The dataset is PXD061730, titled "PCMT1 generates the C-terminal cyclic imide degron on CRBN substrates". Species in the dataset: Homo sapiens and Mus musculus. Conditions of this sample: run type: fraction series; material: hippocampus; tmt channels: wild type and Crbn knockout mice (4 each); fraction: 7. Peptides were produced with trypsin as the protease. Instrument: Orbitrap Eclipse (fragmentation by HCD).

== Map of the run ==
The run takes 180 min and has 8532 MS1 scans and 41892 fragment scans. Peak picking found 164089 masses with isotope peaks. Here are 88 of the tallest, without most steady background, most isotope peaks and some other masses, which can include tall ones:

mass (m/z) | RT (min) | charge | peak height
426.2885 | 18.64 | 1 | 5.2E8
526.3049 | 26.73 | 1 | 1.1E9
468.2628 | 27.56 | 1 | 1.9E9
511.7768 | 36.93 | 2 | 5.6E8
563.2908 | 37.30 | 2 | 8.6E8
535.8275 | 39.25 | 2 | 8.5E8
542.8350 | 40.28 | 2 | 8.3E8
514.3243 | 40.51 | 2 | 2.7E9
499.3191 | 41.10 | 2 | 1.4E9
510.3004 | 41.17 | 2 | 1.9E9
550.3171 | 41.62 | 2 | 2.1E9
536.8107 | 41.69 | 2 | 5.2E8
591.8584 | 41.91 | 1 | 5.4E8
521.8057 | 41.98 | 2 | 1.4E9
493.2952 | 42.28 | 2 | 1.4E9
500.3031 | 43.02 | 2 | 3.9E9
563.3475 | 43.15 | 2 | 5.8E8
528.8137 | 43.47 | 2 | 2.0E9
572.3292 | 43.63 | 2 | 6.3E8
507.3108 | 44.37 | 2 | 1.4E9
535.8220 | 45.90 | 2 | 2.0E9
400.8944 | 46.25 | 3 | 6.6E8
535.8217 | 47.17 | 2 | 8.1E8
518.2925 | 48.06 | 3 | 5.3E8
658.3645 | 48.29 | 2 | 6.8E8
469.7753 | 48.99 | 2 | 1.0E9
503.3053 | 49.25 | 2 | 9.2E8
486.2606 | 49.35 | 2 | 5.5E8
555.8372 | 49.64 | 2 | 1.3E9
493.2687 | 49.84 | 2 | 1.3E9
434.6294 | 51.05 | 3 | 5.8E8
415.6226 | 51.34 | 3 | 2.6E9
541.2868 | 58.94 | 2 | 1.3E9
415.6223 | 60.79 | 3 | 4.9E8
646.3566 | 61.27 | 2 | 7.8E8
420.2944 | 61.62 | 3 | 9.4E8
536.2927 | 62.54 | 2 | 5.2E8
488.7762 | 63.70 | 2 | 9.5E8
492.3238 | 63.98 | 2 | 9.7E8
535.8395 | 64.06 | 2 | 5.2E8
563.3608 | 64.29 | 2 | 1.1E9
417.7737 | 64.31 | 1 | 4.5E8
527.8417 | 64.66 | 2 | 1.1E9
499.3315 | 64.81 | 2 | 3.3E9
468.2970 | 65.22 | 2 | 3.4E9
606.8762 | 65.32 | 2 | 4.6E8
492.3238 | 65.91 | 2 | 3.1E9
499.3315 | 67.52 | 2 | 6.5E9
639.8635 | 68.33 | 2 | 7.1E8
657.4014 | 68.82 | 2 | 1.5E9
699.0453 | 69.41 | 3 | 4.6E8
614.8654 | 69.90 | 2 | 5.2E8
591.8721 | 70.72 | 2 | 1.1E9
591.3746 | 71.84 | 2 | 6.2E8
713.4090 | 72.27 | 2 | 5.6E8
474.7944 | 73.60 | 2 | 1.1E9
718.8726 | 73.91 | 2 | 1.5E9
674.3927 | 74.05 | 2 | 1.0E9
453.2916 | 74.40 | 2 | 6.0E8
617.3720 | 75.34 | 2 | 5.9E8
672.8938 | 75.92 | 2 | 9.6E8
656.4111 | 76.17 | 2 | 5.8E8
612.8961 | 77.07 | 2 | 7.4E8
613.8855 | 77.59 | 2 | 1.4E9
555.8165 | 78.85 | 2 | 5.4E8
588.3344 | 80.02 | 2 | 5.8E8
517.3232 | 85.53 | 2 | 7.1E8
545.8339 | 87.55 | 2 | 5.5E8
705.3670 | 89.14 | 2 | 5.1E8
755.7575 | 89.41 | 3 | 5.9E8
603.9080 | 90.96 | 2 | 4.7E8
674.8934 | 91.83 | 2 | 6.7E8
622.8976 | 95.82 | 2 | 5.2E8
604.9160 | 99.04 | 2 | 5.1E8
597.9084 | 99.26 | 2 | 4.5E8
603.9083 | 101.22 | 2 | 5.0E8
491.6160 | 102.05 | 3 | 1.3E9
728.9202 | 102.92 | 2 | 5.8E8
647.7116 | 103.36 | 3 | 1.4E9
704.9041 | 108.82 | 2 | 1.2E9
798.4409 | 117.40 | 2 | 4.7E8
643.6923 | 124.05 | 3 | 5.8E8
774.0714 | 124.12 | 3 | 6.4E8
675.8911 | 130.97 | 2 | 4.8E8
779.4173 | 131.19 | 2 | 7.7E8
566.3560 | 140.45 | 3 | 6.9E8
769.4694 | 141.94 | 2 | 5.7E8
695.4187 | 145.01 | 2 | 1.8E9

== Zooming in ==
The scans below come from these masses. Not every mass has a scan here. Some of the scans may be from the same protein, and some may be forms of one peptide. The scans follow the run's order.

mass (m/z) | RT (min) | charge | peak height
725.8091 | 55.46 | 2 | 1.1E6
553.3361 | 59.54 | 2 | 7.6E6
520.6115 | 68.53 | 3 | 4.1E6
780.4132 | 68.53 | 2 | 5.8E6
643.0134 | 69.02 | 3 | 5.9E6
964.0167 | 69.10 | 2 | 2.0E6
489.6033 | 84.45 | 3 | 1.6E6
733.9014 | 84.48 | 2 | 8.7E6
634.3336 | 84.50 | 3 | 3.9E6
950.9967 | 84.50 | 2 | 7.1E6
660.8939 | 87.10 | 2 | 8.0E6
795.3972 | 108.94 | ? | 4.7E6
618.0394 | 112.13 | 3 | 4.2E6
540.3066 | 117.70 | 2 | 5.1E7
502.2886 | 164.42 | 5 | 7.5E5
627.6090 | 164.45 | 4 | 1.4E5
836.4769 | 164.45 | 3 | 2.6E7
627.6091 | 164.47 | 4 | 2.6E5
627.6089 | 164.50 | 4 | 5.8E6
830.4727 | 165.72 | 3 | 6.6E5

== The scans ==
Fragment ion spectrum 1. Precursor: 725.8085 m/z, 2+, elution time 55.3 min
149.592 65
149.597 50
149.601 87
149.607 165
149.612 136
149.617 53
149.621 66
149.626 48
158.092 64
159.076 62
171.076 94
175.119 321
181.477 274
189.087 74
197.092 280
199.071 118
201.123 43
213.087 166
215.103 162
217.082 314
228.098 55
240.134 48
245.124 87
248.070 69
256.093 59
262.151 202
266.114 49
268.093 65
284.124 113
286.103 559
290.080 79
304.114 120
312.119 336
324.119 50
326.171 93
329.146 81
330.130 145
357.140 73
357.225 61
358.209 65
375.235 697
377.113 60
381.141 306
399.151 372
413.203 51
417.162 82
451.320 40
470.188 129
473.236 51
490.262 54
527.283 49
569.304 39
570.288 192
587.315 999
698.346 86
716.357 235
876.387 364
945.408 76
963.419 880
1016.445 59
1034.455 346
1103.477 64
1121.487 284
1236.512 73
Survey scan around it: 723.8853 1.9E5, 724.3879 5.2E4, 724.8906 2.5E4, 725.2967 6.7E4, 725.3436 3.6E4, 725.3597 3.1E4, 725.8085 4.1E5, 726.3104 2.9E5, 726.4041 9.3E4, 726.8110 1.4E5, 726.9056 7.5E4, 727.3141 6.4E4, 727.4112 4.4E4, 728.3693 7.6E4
Peptide call: [+42.0106]-ATDSASC[+57.0215]EPDLSR, very high
Source protein: Cortactin-binding protein 2 (Cttnbp2, B9EJA2)
Marked peaks: 158.092 y1-17; 159.076 internal SA; 175.119 y1; 189.087 internal TD-28; 197.092 b2-18; 199.071 internal TD-18; 201.123 internal LS; 213.087 internal PD; 215.103 b2; 217.082 internal TD; 245.124 y2-17; 248.070 internal SC[+57.0215]; 262.151 y2; 286.103 internal TDS-18; 290.080 internal C[+57.0215]E; 304.114 internal TDS; 312.119 b3-18; 326.171 internal PDL; 330.130 b3; 357.225 y3-18; 358.209 y3-17; 375.235 y3; 377.113 internal SC[+57.0215]E; 399.151 b4-18; 413.203 internal PDLS; 417.162 b4; 470.188 b5-18; 473.236 y4-17; 490.262 y4; 569.304 y5-18; 570.288 y5-17; 587.315 y5; 698.346 y6-18; 716.357 y6; 876.387 y7; 945.408 y8-18; 963.419 y8; 1016.445 y9-18; 1034.455 y9; 1103.477 y10-18; 1121.487 y10; 1236.512 y11

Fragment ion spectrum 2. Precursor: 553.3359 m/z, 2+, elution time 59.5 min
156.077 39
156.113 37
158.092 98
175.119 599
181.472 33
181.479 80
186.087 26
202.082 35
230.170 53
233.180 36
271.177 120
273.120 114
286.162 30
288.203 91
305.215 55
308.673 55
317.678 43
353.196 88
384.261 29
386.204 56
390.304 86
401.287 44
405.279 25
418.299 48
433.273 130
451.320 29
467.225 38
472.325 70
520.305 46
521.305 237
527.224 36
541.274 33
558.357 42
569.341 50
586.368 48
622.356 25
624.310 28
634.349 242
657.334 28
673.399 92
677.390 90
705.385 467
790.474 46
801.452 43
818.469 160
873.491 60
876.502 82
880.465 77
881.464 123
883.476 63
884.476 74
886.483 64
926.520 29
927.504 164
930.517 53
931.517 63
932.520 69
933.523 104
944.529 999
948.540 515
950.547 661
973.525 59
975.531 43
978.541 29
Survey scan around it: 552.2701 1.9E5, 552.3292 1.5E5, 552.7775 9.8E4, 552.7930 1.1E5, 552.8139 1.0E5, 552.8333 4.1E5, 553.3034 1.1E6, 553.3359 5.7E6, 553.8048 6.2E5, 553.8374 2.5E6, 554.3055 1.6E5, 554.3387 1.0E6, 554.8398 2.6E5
Peptide call: [+304.2071]-QSNAILR, very high
Source protein: Glutathione S-transferase Mu 1 (Gstm1, P10649) (or a close relative)
Marked peaks: 158.092 y1-17; 175.119 y1; 271.177 y2-17; 273.120 internal SNA; 288.203 y2; 305.215 whole tag; 384.261 y3-17; 386.204 internal SNAI; 401.287 y3; 405.279 a1; 433.273 b1; 472.325 y4; 520.305 b2; 569.341 y5-17; 586.368 y5; 634.349 b3; 673.399 y6; 677.390 a4; 705.385 b4; 790.474 a5; 818.469 b5

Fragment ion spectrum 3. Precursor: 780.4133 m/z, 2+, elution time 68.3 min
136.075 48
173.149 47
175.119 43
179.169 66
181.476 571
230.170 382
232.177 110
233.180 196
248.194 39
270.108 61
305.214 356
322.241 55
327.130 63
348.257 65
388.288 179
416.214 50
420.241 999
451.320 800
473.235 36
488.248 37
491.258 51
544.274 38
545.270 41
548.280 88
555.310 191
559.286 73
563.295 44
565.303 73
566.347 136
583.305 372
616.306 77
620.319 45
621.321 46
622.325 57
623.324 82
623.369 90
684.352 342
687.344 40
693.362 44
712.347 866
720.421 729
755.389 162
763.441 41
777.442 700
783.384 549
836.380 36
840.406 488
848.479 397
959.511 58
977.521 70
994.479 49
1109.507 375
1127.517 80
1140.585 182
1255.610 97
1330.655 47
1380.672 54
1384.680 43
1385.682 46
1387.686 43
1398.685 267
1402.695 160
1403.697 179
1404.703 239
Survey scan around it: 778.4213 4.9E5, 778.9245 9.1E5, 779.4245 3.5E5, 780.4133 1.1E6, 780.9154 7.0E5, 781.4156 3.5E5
Peptide call: [+304.2071]-DYEAGPGDK[+304.2071], very high
Source protein: Cortactin-binding protein 2 (Cttnbp2, B9EJA2)
Marked peaks: 136.075 Imm-Y; 270.108 internal PGD; 305.214 whole tag; 327.130 internal GPGD; 420.241 b1; 451.320 y1; 555.310 a2; 566.347 y2; 583.305 b2; 623.369 y3; 684.352 a3; 712.347 b3; 720.421 y4; 755.389 a4; 777.442 y5; 783.384 b4; 840.406 b5; 848.479 y6; 959.511 y7-18; 977.521 y7; 994.479 b7; 1109.507 b8; 1140.585 y8

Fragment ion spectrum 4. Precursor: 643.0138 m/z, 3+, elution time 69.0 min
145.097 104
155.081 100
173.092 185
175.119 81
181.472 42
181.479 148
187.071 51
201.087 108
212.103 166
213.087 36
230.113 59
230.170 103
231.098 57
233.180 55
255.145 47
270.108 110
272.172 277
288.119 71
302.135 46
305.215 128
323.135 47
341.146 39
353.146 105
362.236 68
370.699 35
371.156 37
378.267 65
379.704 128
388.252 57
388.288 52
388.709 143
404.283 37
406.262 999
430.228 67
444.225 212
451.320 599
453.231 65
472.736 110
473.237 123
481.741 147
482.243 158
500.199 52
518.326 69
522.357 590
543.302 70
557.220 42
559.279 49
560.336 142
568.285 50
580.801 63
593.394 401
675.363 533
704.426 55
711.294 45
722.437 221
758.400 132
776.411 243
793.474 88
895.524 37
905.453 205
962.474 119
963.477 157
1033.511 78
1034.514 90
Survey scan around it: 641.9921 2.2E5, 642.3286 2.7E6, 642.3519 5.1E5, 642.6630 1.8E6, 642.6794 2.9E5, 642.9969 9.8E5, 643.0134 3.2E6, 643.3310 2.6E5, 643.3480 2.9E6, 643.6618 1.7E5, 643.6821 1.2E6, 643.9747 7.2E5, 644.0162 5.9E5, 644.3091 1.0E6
Peptide call: [+304.2071]-TPGDTEGATAEAAK[+304.2071], very high
Source protein: Cortactin-binding protein 2 (Cttnbp2, B9EJA2)
Marked peaks: 145.097 internal AT-28; 155.081 internal PG; 173.092 internal AT; 187.071 internal EG; 201.087 internal AE; 212.103 internal GAT-18; 213.087 internal TE-18; 230.113 internal GAT; 231.098 internal TE; 270.108 internal PGD; 288.119 internal TEG; 302.135 internal TAE; 305.215 whole tag; 371.156 internal PGDT; 378.267 a1; 406.262 b1; 451.320 y1; 500.199 internal PGDTE; 522.357 y2; 557.220 internal PGDTEG; 560.336 b3; 593.394 y3; 675.363 b4; 704.426 y4-18; 722.437 y4; 758.400 b5-18; 776.411 b5; 793.474 y5; 905.453 b6; 962.474 b7; 1033.511 b8; 1034.514 b8 13C

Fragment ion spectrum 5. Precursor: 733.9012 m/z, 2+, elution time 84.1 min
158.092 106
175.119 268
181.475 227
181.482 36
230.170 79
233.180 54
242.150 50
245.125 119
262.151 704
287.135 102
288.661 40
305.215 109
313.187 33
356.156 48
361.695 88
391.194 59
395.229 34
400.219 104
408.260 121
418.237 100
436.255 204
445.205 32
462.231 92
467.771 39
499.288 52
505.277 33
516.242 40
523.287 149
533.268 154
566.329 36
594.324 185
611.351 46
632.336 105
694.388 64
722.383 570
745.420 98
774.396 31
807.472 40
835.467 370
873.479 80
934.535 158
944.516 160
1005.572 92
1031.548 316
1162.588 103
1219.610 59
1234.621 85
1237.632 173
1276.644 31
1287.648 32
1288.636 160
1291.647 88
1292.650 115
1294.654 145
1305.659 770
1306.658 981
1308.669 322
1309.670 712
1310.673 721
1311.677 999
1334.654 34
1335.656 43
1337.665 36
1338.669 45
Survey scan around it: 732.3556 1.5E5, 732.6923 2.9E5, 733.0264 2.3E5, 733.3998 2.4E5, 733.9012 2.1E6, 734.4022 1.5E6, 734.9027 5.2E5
Peptide call: [+304.2071]-MSAQLVAAESR, very high
Source protein: Cortactin-binding protein 2 (Cttnbp2, B9EJA2)
Marked peaks: 158.092 y1-17; 175.119 y1; 242.150 internal VAA; 245.125 y2-17; 262.151 y2; 287.135 internal SAQ; 305.215 whole tag; 313.187 internal AQL; 391.194 y3; 400.219 internal SAQL; 408.260 a1; 436.255 b1; 445.205 y4-17; 462.231 y4; 505.277 b2-18; 516.242 y5-17; 523.287 b2; 533.268 y5; 566.329 a3; 594.324 b3; 632.336 y6; 694.388 a4; 722.383 b4; 745.420 y7; 807.472 a5; 835.467 b5; 873.479 y8; 934.535 b6; 944.516 y9; 1005.572 b7; 1031.548 y10

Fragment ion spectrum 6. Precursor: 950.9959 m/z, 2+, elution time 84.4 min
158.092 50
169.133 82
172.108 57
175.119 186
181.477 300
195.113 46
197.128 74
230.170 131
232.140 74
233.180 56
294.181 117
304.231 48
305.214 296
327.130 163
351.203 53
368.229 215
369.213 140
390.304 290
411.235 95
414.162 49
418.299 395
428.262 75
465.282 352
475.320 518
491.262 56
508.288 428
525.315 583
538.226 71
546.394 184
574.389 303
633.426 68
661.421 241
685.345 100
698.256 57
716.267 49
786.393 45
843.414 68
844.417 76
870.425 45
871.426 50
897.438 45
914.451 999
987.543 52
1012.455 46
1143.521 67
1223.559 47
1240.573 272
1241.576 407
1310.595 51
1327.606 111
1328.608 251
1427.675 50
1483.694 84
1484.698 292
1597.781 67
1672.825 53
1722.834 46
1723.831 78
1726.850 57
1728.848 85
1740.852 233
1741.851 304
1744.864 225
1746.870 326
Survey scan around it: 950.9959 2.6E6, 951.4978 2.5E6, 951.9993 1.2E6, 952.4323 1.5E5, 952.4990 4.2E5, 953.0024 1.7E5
Peptide call: [+304.2071]-LGVSPGGDAGTC[+57.0215]PPVGR, very high
Source protein: Cortactin-binding protein 2 (Cttnbp2, B9EJA2)
Marked peaks: 158.092 y1-17; 169.133 internal PV-28; 175.119 y1; 195.113 internal PP; 197.128 internal PV; 232.140 y2; 294.181 internal PPV; 305.214 whole tag; 327.130 internal PGGD; 351.203 internal PPVG; 390.304 a1; 411.235 y4-17; 418.299 b1; 428.262 y4; 475.320 b2; 508.288 y5-17; 525.315 y5; 546.394 a3; 574.389 b3; 633.426 a4; 661.421 b4; 685.345 y6; 786.393 y7; 843.414 y8; 914.451 y9; 987.543 b8; 1012.455 y10-17; 1143.521 y12; 1240.573 y13; 1241.576 y13 13C; 1327.606 y14; 1483.694 y16

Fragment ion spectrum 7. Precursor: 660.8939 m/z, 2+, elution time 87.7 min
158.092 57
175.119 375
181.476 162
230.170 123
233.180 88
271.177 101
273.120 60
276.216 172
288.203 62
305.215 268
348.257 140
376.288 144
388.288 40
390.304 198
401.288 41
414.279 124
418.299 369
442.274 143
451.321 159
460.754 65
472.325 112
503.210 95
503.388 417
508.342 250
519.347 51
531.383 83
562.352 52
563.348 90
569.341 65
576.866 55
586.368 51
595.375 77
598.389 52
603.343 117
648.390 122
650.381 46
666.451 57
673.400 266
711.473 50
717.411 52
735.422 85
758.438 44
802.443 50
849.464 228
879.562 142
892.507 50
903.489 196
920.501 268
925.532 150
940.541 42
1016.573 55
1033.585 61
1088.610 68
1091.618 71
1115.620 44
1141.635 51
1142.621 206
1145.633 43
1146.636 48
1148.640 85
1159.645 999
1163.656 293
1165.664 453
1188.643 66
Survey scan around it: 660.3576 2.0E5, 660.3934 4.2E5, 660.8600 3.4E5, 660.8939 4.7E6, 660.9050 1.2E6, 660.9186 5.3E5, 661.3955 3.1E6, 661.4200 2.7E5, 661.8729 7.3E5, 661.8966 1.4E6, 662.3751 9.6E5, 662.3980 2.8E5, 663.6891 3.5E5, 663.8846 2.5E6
Relative to scan 2, the neutral mass is about 215.12 Da heavier. Recurring here: scan 2's y1, y2, y3, y4, y5 and y6. Shifted by that mass: scan 2's b1 to 648.390 (b3 here), b2 to 735.422 (b4 here), b3 to 849.464 (b5 here), b4 to 920.501 (b6 here), b5 to 1033.585 (b7 here).
Peptide call: [+304.2071]-ITQ[+0.9840]SNAILR, very high
Source protein: Glutathione S-transferase Mu 1 (Gstm1, P10649) (or a close relative)
Marked peaks: 158.092 y1-17; 175.119 y1; 271.177 y2-17; 273.120 internal SNA; 288.203 y2; 305.215 whole tag; 390.304 a1; 401.288 y3; 418.299 b1; 472.325 y4; 519.347 b2; 569.341 y5-17; 586.368 y5; 648.390 b3; 673.400 y6; 717.411 b4-18; 735.422 b4; 802.443 y7; 849.464 b5; 892.507 a6; 903.489 y8; 920.501 b6; 1033.585 b7

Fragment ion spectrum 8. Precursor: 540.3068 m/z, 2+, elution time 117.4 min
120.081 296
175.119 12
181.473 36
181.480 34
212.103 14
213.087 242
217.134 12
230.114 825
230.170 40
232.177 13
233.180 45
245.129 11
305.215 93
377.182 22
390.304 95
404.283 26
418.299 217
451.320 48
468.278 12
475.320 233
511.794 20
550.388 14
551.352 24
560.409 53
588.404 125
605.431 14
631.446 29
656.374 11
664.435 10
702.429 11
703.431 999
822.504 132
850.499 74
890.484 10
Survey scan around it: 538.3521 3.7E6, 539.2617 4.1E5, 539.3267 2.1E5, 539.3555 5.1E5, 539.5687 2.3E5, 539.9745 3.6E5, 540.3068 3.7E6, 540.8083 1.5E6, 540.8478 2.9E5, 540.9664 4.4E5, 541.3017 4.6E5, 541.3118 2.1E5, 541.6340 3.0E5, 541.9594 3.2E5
Peptide call: [+304.2071]-LGLDFPN, high
Source protein: Glutathione S-transferase Mu 1 (Gstm1, P10649) (or a close relative)
Marked peaks: 120.081 Imm-F; 212.103 y2-18; 213.087 y2-17; 217.134 internal FP-28; 230.114 y2; 245.129 internal FP; 305.215 whole tag; 377.182 y3; 390.304 a1; 418.299 b1; 475.320 b2; 560.409 a3; 588.404 b3; 703.431 b4; 822.504 a5; 850.499 b5

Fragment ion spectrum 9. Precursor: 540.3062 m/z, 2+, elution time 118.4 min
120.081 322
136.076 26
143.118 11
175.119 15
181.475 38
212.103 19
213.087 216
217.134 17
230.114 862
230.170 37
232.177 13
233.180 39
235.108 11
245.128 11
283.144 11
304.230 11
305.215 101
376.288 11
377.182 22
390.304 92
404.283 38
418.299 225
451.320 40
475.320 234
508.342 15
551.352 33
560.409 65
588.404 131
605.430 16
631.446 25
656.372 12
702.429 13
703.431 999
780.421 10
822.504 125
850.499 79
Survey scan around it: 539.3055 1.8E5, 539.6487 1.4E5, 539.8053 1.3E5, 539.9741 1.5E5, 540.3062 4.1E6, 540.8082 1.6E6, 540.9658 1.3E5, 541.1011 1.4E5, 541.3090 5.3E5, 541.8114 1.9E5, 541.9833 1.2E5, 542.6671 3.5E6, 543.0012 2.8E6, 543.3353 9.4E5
Same precursor as scan 8. Recurring here: that scan's b1, b2, b3, b4, b5, y2 and y3.
Peptide call: [+304.2071]-LGLDFPN, high
Source protein: Glutathione S-transferase Mu 1 (Gstm1, P10649) (or a close relative)
Marked peaks: 120.081 Imm-F; 212.103 y2-18; 213.087 y2-17; 217.134 internal FP-28; 230.114 y2; 245.128 internal FP; 305.215 whole tag; 377.182 y3; 390.304 a1; 418.299 b1; 475.320 b2; 560.409 a3; 588.404 b3; 703.431 b4; 822.504 a5; 850.499 b5

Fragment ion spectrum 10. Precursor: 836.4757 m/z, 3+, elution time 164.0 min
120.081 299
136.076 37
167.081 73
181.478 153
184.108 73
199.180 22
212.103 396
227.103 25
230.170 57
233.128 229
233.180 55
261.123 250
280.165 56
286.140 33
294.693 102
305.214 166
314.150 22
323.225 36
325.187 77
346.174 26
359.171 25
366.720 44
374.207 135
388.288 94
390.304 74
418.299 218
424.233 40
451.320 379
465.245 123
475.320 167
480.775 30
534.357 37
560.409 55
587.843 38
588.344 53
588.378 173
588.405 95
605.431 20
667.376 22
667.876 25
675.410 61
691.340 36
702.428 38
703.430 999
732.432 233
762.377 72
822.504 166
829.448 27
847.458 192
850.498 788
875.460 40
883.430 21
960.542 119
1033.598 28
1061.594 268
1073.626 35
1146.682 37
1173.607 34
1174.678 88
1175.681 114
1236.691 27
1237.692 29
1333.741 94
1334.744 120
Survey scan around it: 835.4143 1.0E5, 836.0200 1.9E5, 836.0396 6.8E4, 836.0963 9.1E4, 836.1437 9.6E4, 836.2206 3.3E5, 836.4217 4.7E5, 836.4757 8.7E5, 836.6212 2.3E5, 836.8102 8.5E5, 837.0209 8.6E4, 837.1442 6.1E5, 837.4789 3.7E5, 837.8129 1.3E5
Against scan 8, the neutral mass is about 1427.81 Da heavier. The peaks in common include that scan's b1, b2, b3, b4 and b5.
Peptide call: [+304.2071]-LGLDFPNLPYLIDGSHK[+304.2071], very high
Source protein: Glutathione S-transferase Mu 1 (Gstm1, P10649) (or a close relative)
Marked peaks: 120.081 Imm-F; 136.076 Imm-Y; 184.108 internal PN-28; 212.103 internal PN; 233.128 internal PY-28; 261.123 internal PY; 286.140 internal GLD; 294.693 y2^2; 305.214 whole tag; 325.187 internal PNL; 359.171 internal FPN; 366.720 y4^2; 374.207 internal LPY; 390.304 a1; 418.299 b1; 424.233 y5^2; 451.320 y1; 475.320 b2; 480.775 y6^2; 560.409 a3; 588.378 y2; 588.405 b3; 667.376 y9^2; 667.876 y9^2 13C; 675.410 y3; 703.430 b4; 732.432 y4; 822.504 a5; 829.448 y5-18; 847.458 y5; 850.498 b5; 960.542 y6; 1033.598 a7; 1061.594 b7; 1073.626 y7; 1146.682 a8; 1174.678 b8; 1175.681 b8 13C; 1236.691 y8; 1237.692 y8 13C; 1333.741 y9; 1334.744 y9 13C

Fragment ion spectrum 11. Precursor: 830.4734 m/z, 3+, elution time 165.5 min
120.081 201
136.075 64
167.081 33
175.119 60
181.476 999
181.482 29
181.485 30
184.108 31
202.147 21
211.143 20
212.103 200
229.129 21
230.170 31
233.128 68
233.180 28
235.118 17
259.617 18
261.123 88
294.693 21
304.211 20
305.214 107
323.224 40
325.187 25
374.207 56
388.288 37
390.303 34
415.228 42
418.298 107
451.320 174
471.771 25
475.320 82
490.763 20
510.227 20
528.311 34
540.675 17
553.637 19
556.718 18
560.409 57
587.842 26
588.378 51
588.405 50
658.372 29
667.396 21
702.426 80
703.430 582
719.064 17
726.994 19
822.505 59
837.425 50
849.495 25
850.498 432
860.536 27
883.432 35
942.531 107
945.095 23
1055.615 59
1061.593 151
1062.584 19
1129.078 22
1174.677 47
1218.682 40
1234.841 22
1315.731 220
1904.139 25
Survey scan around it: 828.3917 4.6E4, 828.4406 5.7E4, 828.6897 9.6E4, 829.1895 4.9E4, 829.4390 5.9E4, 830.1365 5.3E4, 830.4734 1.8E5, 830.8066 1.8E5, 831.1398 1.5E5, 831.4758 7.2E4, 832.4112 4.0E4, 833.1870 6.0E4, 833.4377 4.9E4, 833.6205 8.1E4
Compared with scan 10, the neutral mass is about 18.01 Da lighter. Recurring here: that scan's b3, b4, b5, b7, b8, y1, y2 and y2^2. Moved by the same mass, divided by the ion's charge: that scan's y5^2 to 415.228, y6 to 942.531, y6^2 to 471.771, y7 to 1055.615, y8 to 1218.682.
Peptide call: [+304.2071]-LGLDFPNLPYLIDGS[-18.0106]HK[+304.2071], low; alternatively [+304.2071]-LGLDFPNLPYLID[-18.0106]GSHK[+304.2071], very low
The site of the modification is ambiguous.
Source protein: Glutathione S-transferase Mu 1 (Gstm1, P10649) (or a close relative)
Marked peaks (best match): 120.081 Imm-F; 136.075 Imm-Y; 184.108 internal PN-28; 211.143 internal LP; 212.103 internal PN; 233.128 internal PY-28; 261.123 internal PY; 294.693 y2^2; 305.214 whole tag; 325.187 internal PNL; 374.207 internal LPY; 390.303 a1; 415.228 y5^2; 418.298 b1; 451.320 y1; 471.771 y6^2; 475.320 b2; 528.311 y7^2; 560.409 a3; 588.378 y2; 588.405 b3; 658.372 y9^2; 703.430 b4; 822.505 a5; 850.498 b5; 942.531 y6; 1055.615 y7; 1061.593 b7; 1174.677 b8; 1218.682 y8; 1315.731 y9

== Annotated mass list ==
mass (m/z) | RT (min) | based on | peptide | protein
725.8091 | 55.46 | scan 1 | [+42.0106]-ATDSASC[+57.0215]EPDLSR | Cttnbp2
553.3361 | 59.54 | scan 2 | [+304.2071]-QSNAILR | Gstm1 (or a close relative)
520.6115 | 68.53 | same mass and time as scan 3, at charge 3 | [+304.2071]-DYEAGPGDK[+304.2071] | Cttnbp2
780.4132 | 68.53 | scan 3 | [+304.2071]-DYEAGPGDK[+304.2071] | Cttnbp2
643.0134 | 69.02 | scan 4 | [+304.2071]-TPGDTEGATAEAAK[+304.2071] | Cttnbp2
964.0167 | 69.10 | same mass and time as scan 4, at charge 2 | [+304.2071]-TPGDTEGATAEAAK[+304.2071] | Cttnbp2
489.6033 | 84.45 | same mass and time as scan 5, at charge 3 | [+304.2071]-MSAQLVAAESR | Cttnbp2
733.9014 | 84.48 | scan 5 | [+304.2071]-MSAQLVAAESR | Cttnbp2
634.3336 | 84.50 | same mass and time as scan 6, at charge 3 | [+304.2071]-LGVSPGGDAGTC[+57.0215]PPVGR | Cttnbp2
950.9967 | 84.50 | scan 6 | [+304.2071]-LGVSPGGDAGTC[+57.0215]PPVGR | Cttnbp2
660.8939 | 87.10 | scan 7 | [+304.2071]-ITQ[+0.9840]SNAILR | Gstm1 (or a close relative)
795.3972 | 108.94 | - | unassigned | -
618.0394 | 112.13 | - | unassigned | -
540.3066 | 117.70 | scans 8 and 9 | [+304.2071]-LGLDFPN | Gstm1 (or a close relative)
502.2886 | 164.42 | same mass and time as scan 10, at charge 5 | [+304.2071]-LGLDFPNLPYLIDGSHK[+304.2071] | Gstm1 (or a close relative)
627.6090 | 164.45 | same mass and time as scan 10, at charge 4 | [+304.2071]-LGLDFPNLPYLIDGSHK[+304.2071] | Gstm1 (or a close relative)
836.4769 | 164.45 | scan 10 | [+304.2071]-LGLDFPNLPYLIDGSHK[+304.2071] | Gstm1 (or a close relative)
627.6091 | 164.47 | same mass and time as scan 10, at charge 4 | [+304.2071]-LGLDFPNLPYLIDGSHK[+304.2071] | Gstm1 (or a close relative)
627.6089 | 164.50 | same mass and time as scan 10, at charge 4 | [+304.2071]-LGLDFPNLPYLIDGSHK[+304.2071] | Gstm1 (or a close relative)
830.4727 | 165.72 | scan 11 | [+304.2071]-LGLDFPNLPYLIDGS[-18.0106]HK[+304.2071] (site uncertain) | Gstm1 (or a close relative)

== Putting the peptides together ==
- Scans 1, 3, 4, 5 and 6: 5 peptides of Cortactin-binding protein 2 (Cttnbp2, B9EJA2). These scans cover residues 2-28, 90-98, 124-134 and 507-523 of its 1648 residues.
- Scans 2, 7, 8, 9, 10 and 11: 4 peptides of Glutathione S-transferase Mu 1 (Gstm1, P10649). These scans cover residues 53-78 of its 218 residues. Each could also come from a close relative.